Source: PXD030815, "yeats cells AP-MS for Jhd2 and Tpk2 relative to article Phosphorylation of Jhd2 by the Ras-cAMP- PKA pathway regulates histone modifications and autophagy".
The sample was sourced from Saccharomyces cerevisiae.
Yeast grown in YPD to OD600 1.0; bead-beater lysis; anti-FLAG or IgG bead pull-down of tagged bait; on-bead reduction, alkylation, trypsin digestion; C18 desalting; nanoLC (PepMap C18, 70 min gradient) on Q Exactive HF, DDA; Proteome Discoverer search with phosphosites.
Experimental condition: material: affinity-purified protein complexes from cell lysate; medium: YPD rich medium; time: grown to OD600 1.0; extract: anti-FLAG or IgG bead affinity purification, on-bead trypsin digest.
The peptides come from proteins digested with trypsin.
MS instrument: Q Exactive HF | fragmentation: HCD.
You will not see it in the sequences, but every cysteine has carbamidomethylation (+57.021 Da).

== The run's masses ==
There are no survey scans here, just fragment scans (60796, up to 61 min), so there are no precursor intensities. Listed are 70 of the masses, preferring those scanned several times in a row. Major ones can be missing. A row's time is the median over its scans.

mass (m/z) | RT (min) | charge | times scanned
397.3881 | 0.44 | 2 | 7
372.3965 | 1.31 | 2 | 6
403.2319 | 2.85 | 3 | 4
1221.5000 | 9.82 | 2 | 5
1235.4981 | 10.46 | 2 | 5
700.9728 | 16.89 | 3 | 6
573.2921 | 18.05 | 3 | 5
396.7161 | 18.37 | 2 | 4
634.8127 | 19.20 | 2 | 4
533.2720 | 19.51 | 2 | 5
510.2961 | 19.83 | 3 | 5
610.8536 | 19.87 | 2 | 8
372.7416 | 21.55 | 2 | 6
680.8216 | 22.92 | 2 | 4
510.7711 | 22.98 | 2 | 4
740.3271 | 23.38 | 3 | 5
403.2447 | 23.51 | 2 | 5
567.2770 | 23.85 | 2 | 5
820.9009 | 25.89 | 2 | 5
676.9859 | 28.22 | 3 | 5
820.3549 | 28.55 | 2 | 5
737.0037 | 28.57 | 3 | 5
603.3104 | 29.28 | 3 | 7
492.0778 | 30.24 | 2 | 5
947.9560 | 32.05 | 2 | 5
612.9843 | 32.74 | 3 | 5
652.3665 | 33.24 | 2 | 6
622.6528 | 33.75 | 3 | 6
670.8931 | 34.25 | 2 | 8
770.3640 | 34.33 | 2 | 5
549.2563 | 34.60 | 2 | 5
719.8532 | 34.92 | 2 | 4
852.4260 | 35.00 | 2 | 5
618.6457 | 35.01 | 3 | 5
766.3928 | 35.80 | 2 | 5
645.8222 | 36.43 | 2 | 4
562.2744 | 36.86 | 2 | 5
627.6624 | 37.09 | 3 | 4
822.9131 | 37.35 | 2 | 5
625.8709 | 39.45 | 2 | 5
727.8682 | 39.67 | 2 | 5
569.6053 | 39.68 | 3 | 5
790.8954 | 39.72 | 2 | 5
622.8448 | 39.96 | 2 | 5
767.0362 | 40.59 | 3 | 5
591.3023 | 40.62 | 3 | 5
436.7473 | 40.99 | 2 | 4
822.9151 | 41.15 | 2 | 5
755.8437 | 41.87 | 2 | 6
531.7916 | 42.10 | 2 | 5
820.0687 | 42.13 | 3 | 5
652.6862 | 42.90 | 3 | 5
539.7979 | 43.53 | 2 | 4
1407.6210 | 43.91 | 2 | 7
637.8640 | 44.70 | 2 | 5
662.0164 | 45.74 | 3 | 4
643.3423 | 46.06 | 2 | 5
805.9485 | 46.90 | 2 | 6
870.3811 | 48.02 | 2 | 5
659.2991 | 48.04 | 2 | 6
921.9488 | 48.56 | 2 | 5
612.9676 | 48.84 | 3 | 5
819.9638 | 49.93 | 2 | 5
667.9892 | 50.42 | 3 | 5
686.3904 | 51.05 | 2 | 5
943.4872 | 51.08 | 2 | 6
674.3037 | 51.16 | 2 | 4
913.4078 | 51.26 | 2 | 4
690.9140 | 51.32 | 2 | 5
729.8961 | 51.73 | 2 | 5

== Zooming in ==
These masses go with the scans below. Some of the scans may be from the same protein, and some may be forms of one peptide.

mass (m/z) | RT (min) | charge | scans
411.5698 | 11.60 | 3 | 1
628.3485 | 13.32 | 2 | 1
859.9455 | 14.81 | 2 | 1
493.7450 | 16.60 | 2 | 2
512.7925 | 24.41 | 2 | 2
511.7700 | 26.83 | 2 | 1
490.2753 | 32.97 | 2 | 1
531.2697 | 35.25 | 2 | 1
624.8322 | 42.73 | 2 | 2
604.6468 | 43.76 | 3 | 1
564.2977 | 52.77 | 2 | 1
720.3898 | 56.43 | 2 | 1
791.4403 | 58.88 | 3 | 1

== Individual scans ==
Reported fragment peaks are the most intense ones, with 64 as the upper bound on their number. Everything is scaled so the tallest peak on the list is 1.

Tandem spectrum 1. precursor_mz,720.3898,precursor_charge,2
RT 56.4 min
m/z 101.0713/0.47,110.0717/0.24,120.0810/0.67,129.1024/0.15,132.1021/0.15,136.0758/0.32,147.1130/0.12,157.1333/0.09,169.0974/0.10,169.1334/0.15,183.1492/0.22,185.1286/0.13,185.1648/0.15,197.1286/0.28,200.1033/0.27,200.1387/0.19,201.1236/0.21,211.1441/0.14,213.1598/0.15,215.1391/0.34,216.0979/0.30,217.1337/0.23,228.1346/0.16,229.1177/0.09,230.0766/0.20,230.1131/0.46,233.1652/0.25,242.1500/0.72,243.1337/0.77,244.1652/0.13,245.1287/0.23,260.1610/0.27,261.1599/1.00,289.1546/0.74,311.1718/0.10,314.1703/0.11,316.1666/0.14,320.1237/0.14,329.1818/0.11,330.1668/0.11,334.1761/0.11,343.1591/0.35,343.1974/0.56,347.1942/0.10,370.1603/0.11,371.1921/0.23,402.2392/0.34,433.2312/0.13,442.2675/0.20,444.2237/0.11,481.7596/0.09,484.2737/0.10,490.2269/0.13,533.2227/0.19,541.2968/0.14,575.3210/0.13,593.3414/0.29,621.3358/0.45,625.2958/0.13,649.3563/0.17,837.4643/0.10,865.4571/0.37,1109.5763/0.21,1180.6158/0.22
Proposed sequence: IEQLHPFPFAQL
Probability correct: 99%
From: 2-oxoglutarate dehydrogenase, mitochondrial (KGD1, P20967)
Peak labels:
  101.07 Imm-Q
  110.07 Imm-H
  120.08 Imm-F
  132.10 y1
  215.14 a2
  242.15 y2-H2O
  243.13 b2
  260.16 y2
  314.17 y3-NH3
  316.17 internal PFA
  343.20 a3
  371.19 b3
  433.23 b7++
  444.22 internal PFAQ
  481.76 b8++
  484.27 b4
  575.32 y5
  593.34 a5
  621.34 b5
  837.46 a7
  865.46 b7
  1109.58 b9
  1180.62 b10

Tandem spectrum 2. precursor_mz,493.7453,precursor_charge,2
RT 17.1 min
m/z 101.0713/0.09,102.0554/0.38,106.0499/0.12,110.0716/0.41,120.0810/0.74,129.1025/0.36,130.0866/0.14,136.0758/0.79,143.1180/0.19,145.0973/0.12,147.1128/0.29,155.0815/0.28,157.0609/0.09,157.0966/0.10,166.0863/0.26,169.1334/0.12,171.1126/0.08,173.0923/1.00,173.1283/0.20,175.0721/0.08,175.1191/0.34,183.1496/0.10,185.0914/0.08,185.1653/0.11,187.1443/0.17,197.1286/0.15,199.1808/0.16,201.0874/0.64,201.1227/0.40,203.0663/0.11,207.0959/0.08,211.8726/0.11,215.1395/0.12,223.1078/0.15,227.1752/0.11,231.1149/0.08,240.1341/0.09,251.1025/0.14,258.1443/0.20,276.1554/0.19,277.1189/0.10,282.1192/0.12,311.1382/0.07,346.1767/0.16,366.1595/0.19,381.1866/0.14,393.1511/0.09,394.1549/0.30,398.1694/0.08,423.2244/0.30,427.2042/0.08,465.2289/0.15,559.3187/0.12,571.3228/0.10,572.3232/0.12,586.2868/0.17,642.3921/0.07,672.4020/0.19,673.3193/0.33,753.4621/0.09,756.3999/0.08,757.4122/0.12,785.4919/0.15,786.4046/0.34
Proposed sequence: AELSYFEK
Probability correct: 99%
From: Coatomer subunit alpha (COP1, P53622)
Peak labels:
  102.06 Imm-E
  120.08 Imm-F
  129.10 y1-H2O
  130.09 y1-NH3
  136.08 Imm-Y
  147.11 y1
  173.09 a2
  201.09 b2
  258.14 y2-H2O
  276.16 y2
  398.17 internal SYF
  423.22 y3
  586.29 y4
  673.32 y5
  786.40 y6

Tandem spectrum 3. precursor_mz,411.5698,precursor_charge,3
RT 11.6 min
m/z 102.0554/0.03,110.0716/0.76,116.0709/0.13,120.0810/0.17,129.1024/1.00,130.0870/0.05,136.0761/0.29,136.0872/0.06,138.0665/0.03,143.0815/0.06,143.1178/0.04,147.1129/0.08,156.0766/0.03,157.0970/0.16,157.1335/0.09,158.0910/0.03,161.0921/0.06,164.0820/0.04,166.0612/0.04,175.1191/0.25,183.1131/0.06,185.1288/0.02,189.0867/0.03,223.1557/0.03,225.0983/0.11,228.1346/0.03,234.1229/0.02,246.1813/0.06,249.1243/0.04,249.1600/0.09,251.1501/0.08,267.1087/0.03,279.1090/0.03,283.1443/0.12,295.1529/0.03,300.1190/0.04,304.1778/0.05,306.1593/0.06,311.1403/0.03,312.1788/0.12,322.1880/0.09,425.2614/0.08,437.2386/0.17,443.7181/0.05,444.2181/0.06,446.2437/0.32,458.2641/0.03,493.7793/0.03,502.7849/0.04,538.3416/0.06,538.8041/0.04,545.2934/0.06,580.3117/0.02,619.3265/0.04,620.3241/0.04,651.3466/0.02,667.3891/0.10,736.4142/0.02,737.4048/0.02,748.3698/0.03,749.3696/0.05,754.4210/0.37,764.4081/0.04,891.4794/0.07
Proposed sequence: GVALHSELIHR with an M+1 precursor
Probability correct: 99%
From: Probable di- and tripeptidase DUG2 (DUG2, P38149)
Peak labels:
  102.06 Imm-E
  110.07 Imm-H
  129.10 a2
  157.10 b2
  157.13 internal AL-CO
  158.09 y1-NH3
  175.12 y1
  185.13 internal AL
  223.16 internal LH-CO
  225.10 internal HS
  228.13 b3
  251.15 internal LH
  295.15 y2-NH3
  312.18 y2
  322.19 internal ALH
  425.26 y3
  437.24 y7-H2O++
  446.24 y7++
  493.78 y8-H2O++
  502.78 y8++
  538.34 y4
  667.39 y5
  736.41 y6-H2O
  754.42 y6
  891.48 y7

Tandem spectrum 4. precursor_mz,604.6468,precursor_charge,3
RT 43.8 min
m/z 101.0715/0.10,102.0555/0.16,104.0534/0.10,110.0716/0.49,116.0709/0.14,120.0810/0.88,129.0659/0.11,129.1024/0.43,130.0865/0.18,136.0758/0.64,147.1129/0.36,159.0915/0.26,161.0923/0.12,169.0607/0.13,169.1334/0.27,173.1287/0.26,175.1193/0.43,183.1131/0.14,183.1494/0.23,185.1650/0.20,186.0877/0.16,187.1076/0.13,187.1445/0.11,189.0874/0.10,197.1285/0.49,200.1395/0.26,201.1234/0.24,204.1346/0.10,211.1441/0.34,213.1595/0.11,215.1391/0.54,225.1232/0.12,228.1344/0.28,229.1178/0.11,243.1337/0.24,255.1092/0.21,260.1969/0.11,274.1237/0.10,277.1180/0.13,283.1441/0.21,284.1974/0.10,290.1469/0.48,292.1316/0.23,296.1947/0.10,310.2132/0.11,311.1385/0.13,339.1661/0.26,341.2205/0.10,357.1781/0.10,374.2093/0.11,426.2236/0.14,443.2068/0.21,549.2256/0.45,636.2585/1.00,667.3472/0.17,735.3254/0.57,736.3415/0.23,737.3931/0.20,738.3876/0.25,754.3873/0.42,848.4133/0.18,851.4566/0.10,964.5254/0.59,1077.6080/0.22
Proposed sequence: ASFHPTLPLIVSGSDDR
Probability correct: 99%
From: Coatomer subunit alpha (COP1, P53622)
Peak labels:
  110.07 Imm-H
  120.08 Imm-F
  175.12 y1
  290.15 y2
  426.22 b8++
  443.21 b4
  549.23 y5
  636.26 y6
  735.33 y7
  754.39 b7
  848.41 y8
  964.53 b9
  1077.61 b10

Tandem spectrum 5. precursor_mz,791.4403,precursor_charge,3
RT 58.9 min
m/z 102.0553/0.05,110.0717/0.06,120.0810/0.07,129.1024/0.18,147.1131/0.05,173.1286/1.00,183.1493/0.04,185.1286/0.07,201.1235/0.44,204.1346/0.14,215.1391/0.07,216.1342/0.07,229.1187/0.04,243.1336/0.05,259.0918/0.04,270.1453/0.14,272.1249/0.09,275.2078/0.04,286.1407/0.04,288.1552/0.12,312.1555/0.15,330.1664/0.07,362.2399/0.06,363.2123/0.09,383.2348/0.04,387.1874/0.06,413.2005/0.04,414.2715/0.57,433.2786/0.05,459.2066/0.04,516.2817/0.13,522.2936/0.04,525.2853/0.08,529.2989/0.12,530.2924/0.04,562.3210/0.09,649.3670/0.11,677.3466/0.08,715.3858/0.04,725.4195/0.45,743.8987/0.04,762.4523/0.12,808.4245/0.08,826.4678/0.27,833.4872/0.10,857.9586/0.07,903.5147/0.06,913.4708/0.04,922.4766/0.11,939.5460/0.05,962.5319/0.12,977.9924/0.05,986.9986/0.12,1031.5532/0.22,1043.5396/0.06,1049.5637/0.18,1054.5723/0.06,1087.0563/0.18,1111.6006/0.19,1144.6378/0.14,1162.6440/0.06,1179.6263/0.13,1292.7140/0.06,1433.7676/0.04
Proposed sequence: IALVHDIAESLVGDITPVDPIGK
Probability correct: 99%
From: 5'-deoxynucleotidase YBR242W (YBR242W, P38331)
Peak labels:
  102.06 Imm-E
  110.07 Imm-H
  129.10 y1-H2O
  147.11 y1
  173.13 internal SL-CO
  185.13 b2
  201.12 internal SL
  204.13 y2
  215.14 internal IT
  229.12 internal DI
  272.12 internal VGD
  286.14 internal GDI
  312.16 internal PVD
  330.17 internal ESL
  363.21 y7++
  387.19 internal GDIT
  413.20 internal TPVD
  414.27 y4
  516.28 b10-H2O++
  522.29 internal PVDPI
  525.29 b10++
  529.30 y5
  649.37 b6
  725.42 y7
  762.45 b7
  826.47 y8
  833.49 b8
  939.55 y9
  962.53 b9
  1031.55 b10-H2O
  1049.56 b10
  1054.57 y10
  1111.60 y11
  1144.64 b11-H2O
  1162.64 b11
  1433.77 b14

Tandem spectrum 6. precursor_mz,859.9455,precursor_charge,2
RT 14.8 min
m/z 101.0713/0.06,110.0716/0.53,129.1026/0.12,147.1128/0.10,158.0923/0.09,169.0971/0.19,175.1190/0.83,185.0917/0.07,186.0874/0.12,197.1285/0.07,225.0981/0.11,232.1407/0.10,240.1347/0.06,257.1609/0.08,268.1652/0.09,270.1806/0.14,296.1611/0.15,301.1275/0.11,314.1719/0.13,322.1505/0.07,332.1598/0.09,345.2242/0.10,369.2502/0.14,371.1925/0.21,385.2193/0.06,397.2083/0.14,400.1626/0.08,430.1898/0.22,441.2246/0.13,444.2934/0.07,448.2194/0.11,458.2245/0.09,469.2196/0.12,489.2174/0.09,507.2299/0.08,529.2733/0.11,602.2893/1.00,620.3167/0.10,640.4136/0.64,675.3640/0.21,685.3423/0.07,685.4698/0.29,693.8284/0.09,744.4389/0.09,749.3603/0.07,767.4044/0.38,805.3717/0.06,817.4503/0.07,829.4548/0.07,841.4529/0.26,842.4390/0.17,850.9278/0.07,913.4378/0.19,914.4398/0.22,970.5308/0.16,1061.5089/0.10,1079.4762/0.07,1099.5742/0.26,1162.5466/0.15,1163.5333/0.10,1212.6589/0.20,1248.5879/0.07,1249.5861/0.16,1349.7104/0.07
Proposed sequence: ANPSHLESQDPVVLGR
Probability correct: 99%
From: 2-oxoglutarate dehydrogenase, mitochondrial (KGD1, P20967)
Peak labels:
  101.07 Imm-Q
  110.07 Imm-H
  158.09 a2
  175.12 y1
  185.09 internal PS
  186.09 b2
  197.13 internal PV
  225.10 internal SH
  232.14 y2
  270.18 internal VLG
  322.15 internal PSH
  345.22 y3
  369.25 internal VVLG
  444.29 y4
  458.22 internal LESQ
  489.22 b5-H2O
  507.23 b5
  620.32 b6
  640.41 y6
  675.36 y12++
  749.36 b7
  767.40 y14++
  970.53 y9
  1079.48 b10
  1099.57 y10
  1212.66 y11
  1349.71 y12

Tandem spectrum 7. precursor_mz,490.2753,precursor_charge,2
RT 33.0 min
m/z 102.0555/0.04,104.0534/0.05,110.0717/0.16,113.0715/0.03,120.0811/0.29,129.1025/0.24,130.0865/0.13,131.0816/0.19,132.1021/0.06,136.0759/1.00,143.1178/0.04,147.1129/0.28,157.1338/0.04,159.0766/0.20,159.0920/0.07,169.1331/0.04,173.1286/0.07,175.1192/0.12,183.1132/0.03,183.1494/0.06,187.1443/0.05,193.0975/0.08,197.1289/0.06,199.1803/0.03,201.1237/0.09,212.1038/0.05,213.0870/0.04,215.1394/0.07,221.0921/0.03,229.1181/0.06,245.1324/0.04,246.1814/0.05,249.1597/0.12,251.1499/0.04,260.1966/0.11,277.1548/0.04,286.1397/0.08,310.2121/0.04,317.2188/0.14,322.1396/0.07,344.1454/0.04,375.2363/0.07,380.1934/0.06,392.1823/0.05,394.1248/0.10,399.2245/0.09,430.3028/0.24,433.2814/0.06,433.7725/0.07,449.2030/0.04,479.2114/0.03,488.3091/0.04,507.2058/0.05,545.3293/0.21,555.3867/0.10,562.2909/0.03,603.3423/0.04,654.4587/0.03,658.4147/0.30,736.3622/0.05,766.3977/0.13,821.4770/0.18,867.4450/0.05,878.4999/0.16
Proposed sequence: TGYLDLGIK
Probability correct: 99%
From: 5'-deoxynucleotidase YBR242W (YBR242W, P38331)
Peak labels:
  129.10 y1-H2O
  130.09 y1-NH3
  131.08 a2
  136.08 Imm-Y
  147.11 y1
  159.08 b2
  193.10 internal GY-CO
  201.12 internal LD-CO
  221.09 internal GY
  229.12 internal LD
  249.16 internal YL-CO
  260.20 y2
  277.15 internal YL
  286.14 internal DLG
  317.22 y3
  322.14 b3
  392.18 internal YLD
  399.22 internal LDLG
  430.30 y4
  449.20 internal GYLD
  545.33 y5
  658.41 y6
  821.48 y7
  878.50 y8

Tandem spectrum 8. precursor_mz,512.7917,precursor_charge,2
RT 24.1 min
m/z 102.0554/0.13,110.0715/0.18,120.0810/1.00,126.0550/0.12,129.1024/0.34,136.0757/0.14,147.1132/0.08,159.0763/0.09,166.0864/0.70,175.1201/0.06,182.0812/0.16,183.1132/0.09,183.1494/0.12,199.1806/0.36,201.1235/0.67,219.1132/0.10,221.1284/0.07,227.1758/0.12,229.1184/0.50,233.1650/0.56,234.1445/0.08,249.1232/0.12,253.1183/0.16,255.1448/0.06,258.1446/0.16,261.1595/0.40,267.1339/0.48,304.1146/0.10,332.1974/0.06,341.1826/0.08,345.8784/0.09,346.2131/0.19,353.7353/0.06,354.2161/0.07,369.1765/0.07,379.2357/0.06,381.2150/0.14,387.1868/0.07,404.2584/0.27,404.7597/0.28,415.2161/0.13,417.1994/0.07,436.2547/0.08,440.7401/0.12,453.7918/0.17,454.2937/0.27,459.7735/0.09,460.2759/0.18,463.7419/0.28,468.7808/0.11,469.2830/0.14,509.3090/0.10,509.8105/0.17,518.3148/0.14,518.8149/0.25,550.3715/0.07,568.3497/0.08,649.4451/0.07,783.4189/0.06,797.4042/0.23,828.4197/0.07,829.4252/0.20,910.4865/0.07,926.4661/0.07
Proposed sequence: ILSSEIFSK with an M+1 precursor
Probability correct: 70%
From: Probable di- and tripeptidase DUG2 (DUG2, P38149), if the peptide is right
Peak labels:
  102.06 Imm-E
  120.08 Imm-F
  129.10 y1-H2O
  147.11 y1
  199.18 a2
  227.18 b2
  234.14 y2
  381.22 y3
  797.40 y7
  910.49 y8

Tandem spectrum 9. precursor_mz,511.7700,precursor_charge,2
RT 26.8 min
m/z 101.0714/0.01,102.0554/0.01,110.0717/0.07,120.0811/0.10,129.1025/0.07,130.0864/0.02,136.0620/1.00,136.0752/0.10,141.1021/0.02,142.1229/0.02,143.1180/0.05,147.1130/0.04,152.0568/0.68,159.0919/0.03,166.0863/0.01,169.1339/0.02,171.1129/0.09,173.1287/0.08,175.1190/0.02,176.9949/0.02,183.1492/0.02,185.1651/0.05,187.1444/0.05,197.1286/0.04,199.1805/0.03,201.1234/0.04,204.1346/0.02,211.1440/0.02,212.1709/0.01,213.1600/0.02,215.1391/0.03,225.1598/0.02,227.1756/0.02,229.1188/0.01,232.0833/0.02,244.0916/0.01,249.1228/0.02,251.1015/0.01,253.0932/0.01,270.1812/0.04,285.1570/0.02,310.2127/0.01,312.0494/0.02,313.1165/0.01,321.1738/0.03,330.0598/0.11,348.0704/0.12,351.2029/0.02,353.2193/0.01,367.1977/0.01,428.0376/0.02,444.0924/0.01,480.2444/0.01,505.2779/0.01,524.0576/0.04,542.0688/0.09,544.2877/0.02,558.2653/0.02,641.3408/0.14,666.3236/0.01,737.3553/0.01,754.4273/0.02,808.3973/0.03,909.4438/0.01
Proposed sequence: LTAAWEGFK
Probability correct: 90%
From: 2-oxoglutarate dehydrogenase, mitochondrial (KGD1, P20967)
Peak labels:
  102.06 Imm-E
  120.08 Imm-F
  129.10 y1-H2O
  130.09 y1-NH3
  147.11 y1
  159.09 Imm-W
  187.14 a2
  197.13 b2-H2O
  215.14 b2
  351.20 y3
  480.24 y4
  666.32 y5
  737.36 y6
  808.40 y7
  909.44 y8

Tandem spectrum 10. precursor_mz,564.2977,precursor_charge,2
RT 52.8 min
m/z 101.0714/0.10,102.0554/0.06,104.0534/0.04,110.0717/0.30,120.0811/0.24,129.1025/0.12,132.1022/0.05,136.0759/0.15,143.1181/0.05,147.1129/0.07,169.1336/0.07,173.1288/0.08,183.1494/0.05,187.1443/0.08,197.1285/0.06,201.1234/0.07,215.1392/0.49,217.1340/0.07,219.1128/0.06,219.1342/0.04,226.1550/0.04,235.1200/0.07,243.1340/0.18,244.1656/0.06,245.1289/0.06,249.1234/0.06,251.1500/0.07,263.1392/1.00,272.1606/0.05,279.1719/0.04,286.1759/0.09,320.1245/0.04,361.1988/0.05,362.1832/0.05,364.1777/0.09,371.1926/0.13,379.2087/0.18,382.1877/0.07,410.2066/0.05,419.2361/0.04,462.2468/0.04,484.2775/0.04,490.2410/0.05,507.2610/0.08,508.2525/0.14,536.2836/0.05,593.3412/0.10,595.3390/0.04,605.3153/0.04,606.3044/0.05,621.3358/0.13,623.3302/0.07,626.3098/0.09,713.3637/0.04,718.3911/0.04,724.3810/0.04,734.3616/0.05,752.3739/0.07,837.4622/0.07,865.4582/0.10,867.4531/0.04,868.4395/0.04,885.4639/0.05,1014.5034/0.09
Against scan 1, this peptide measures about 312.18 Da lighter. Shared peaks include that scan's b2, b3, b4, b5 and b7. Moved by the same mass: that scan's y5 to 263.14 (y2 here).
Proposed sequence: IEQLHPFPF
Probability correct: 99%
From: 2-oxoglutarate dehydrogenase, mitochondrial (KGD1, P20967)
Peak labels:
  101.07 Imm-Q
  102.06 Imm-E
  110.07 Imm-H
  120.08 Imm-F
  215.14 a2
  235.12 internal HP
  243.13 b2
  245.13 y2-H2O
  251.15 internal LH
  263.14 y2
  371.19 b3
  379.21 y6++
  382.19 internal HPF
  410.21 y3
  484.28 b4
  507.26 y4
  508.25 internal EQLH
  593.34 a5
  621.34 b5
  718.39 b6
  837.46 a7
  865.46 b7
  868.44 y7-NH3
  885.46 y7
  1014.50 y8

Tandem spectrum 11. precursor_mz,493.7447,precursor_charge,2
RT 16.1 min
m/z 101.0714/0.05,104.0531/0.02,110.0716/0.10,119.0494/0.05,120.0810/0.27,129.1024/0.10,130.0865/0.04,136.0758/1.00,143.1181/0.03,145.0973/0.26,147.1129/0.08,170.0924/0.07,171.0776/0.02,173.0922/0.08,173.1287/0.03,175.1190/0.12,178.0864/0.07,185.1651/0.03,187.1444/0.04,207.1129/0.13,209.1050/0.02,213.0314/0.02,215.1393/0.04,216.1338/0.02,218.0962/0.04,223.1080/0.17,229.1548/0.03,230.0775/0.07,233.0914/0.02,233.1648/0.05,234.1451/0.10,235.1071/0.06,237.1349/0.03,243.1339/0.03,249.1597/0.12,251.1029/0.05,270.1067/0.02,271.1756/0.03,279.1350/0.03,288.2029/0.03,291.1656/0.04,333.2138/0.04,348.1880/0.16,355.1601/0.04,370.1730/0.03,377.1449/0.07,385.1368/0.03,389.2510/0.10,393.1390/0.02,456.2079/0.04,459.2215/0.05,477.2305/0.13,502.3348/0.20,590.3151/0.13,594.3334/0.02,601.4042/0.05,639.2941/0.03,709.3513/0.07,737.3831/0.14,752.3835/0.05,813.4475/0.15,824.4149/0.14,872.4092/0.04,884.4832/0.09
Proposed sequence: AYLEESFK
Probability correct: 90%
From: Probable di- and tripeptidase DUG2 (DUG2, P38149)
Peak labels:
  120.08 Imm-F
  129.10 y1-H2O
  130.09 y1-NH3
  136.08 Imm-Y
  147.11 y1
  207.11 a2
  235.11 b2
  348.19 b3
  459.22 b4-H2O
  477.23 b4
  639.29 y5
  752.38 y6
Looks chimeric with: YSFLEGGSK, 2+, precursor 494.24. Ions: y2 234.15, b2 251.10, y3 291.17, y6 590.32, y7 737.38, y8 824.41

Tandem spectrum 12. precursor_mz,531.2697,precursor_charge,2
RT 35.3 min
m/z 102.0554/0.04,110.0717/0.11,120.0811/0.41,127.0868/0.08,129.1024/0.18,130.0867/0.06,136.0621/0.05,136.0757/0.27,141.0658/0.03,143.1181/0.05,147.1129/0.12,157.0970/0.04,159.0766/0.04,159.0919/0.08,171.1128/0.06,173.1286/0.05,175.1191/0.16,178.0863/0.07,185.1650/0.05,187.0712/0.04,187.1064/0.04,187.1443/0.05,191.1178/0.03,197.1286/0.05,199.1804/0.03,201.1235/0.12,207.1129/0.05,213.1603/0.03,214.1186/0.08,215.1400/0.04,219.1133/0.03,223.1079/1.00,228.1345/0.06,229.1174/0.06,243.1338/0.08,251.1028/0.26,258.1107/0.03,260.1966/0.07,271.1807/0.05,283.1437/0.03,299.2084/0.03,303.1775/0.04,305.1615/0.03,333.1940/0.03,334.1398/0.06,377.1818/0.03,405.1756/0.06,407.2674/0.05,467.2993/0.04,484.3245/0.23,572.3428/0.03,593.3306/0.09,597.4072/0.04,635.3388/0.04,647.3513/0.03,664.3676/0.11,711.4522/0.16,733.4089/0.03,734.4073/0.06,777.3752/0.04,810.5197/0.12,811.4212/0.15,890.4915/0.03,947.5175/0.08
Proposed sequence: SYFAGEFLK
Probability correct: 99%
From: Coatomer subunit alpha (COP1, P53622)
Peak labels:
  102.06 Imm-E
  120.08 Imm-F
  129.10 y1-H2O
  130.09 y1-NH3
  136.08 Imm-Y
  147.11 y1
  159.08 internal GE-CO
  187.07 internal GE
  191.12 internal FA-CO
  219.11 internal FA
  223.11 a2
  251.10 b2
  258.11 internal AGE
  260.20 y2
  334.14 internal GEF
  405.18 internal FAGE
  407.27 y3
  593.33 y5
  664.37 y6

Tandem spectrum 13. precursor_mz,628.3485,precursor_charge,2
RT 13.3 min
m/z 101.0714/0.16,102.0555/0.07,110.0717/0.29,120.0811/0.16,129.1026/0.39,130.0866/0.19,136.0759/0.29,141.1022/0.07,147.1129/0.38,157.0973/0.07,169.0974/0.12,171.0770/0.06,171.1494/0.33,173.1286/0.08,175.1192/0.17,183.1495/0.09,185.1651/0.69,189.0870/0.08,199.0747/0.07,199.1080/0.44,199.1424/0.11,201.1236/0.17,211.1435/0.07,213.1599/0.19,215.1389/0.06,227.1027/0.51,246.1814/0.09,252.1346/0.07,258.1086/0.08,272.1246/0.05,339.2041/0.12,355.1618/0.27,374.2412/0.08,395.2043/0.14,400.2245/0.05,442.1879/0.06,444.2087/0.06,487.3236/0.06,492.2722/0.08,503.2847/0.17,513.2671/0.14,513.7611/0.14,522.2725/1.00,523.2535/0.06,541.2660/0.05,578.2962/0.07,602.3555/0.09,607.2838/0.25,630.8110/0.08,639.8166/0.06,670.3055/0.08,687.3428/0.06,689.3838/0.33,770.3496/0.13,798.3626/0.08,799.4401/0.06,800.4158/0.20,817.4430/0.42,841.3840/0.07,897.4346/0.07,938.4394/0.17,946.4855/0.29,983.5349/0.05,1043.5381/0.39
Proposed sequence: LVPEQSVEQVK
Probability correct: 99%
From: Probable di- and tripeptidase DUG2 (DUG2, P38149)
Peak labels:
  101.07 Imm-Q
  102.06 Imm-E
  129.10 y1-H2O
  130.09 y1-NH3
  147.11 y1
  185.17 a2
  199.11 internal PE-CO
  213.16 b2
  227.10 internal PE
  246.18 y2
  258.11 internal EQ
  355.16 internal PEQ
  374.24 y3
  444.21 internal EQSV
  503.28 y4
  513.27 y9-H2O++
  513.76 y9-NH3++
  522.27 y9++
  541.27 internal PEQSV
  602.36 y5
  670.31 internal PEQSVE
  689.38 y6
  800.42 y7-NH3
  817.44 y7
  946.49 y8
  1043.54 y9

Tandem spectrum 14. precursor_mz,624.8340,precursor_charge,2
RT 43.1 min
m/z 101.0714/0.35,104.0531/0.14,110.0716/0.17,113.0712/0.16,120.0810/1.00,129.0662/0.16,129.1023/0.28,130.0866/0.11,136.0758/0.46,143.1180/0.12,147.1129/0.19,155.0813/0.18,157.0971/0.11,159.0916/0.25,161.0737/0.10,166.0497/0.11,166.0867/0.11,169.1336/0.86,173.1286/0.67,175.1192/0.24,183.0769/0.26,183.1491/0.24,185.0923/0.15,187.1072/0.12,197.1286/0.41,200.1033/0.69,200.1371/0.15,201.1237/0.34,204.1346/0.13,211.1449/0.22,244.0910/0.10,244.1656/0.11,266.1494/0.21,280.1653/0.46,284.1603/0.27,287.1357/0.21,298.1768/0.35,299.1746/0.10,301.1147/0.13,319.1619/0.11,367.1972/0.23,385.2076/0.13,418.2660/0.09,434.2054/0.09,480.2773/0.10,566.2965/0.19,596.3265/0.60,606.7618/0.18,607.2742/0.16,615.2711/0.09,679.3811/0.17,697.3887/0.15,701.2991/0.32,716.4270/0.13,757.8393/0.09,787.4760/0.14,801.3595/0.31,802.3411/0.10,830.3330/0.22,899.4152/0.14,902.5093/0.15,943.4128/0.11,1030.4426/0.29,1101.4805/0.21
Proposed sequence: AGAFDAAVQALSK
Probability correct: 90%
From: Coatomer subunit alpha (COP1, P53622)
Peak labels:
  101.07 a2
  120.08 Imm-F
  129.07 b2
  129.10 y1-H2O
  130.09 y1-NH3
  147.11 y1
  200.10 b3
  299.17 internal AVQ
  418.27 y4
  716.43 y7
  787.48 y8

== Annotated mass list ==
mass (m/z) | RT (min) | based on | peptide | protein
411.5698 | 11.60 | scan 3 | GVALHSELIHR with an M+1 precursor | DUG2
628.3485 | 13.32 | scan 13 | LVPEQSVEQVK | DUG2
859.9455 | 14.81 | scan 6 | ANPSHLESQDPVVLGR | KGD1
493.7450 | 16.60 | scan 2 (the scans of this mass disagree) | AELSYFEK | COP1
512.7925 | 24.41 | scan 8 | ILSSEIFSK with an M+1 precursor (uncertain) | DUG2, if the peptide is right
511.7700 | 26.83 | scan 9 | LTAAWEGFK | KGD1
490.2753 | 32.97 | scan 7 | TGYLDLGIK | YBR242W
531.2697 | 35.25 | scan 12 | SYFAGEFLK | COP1
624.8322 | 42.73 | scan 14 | AGAFDAAVQALSK | COP1
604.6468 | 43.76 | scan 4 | ASFHPTLPLIVSGSDDR | COP1
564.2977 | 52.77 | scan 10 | IEQLHPFPF | KGD1
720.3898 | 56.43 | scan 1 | IEQLHPFPFAQL | KGD1
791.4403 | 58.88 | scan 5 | IALVHDIAESLVGDITPVDPIGK | YBR242W

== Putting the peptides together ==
- Scans 1, 6, 9 and 10: 4 peptides of 2-oxoglutarate dehydrogenase, mitochondrial (KGD1, P20967). These scans cover residues 366-381, 579-587 and 921-932 of its 1014 residues.
- Scans 2, 4, 12 and 14: 4 peptides of Coatomer subunit alpha (COP1, P53622). These scans cover residues 215-231, 818-825, 917-929 and 1103-1111 of its 1201 residues.
- Scans 3, 11 and 13: 3 peptides of Probable di- and tripeptidase DUG2 (DUG2, P38149). These scans cover residues 6-16, 752-762 and 767-774 of its 878 residues. Scan 8 may belong here too.
- Scans 5 and 7: 2 peptides of 5'-deoxynucleotidase YBR242W (YBR242W, P38331). These scans cover residues 64-72 and 104-126 of its 238 residues.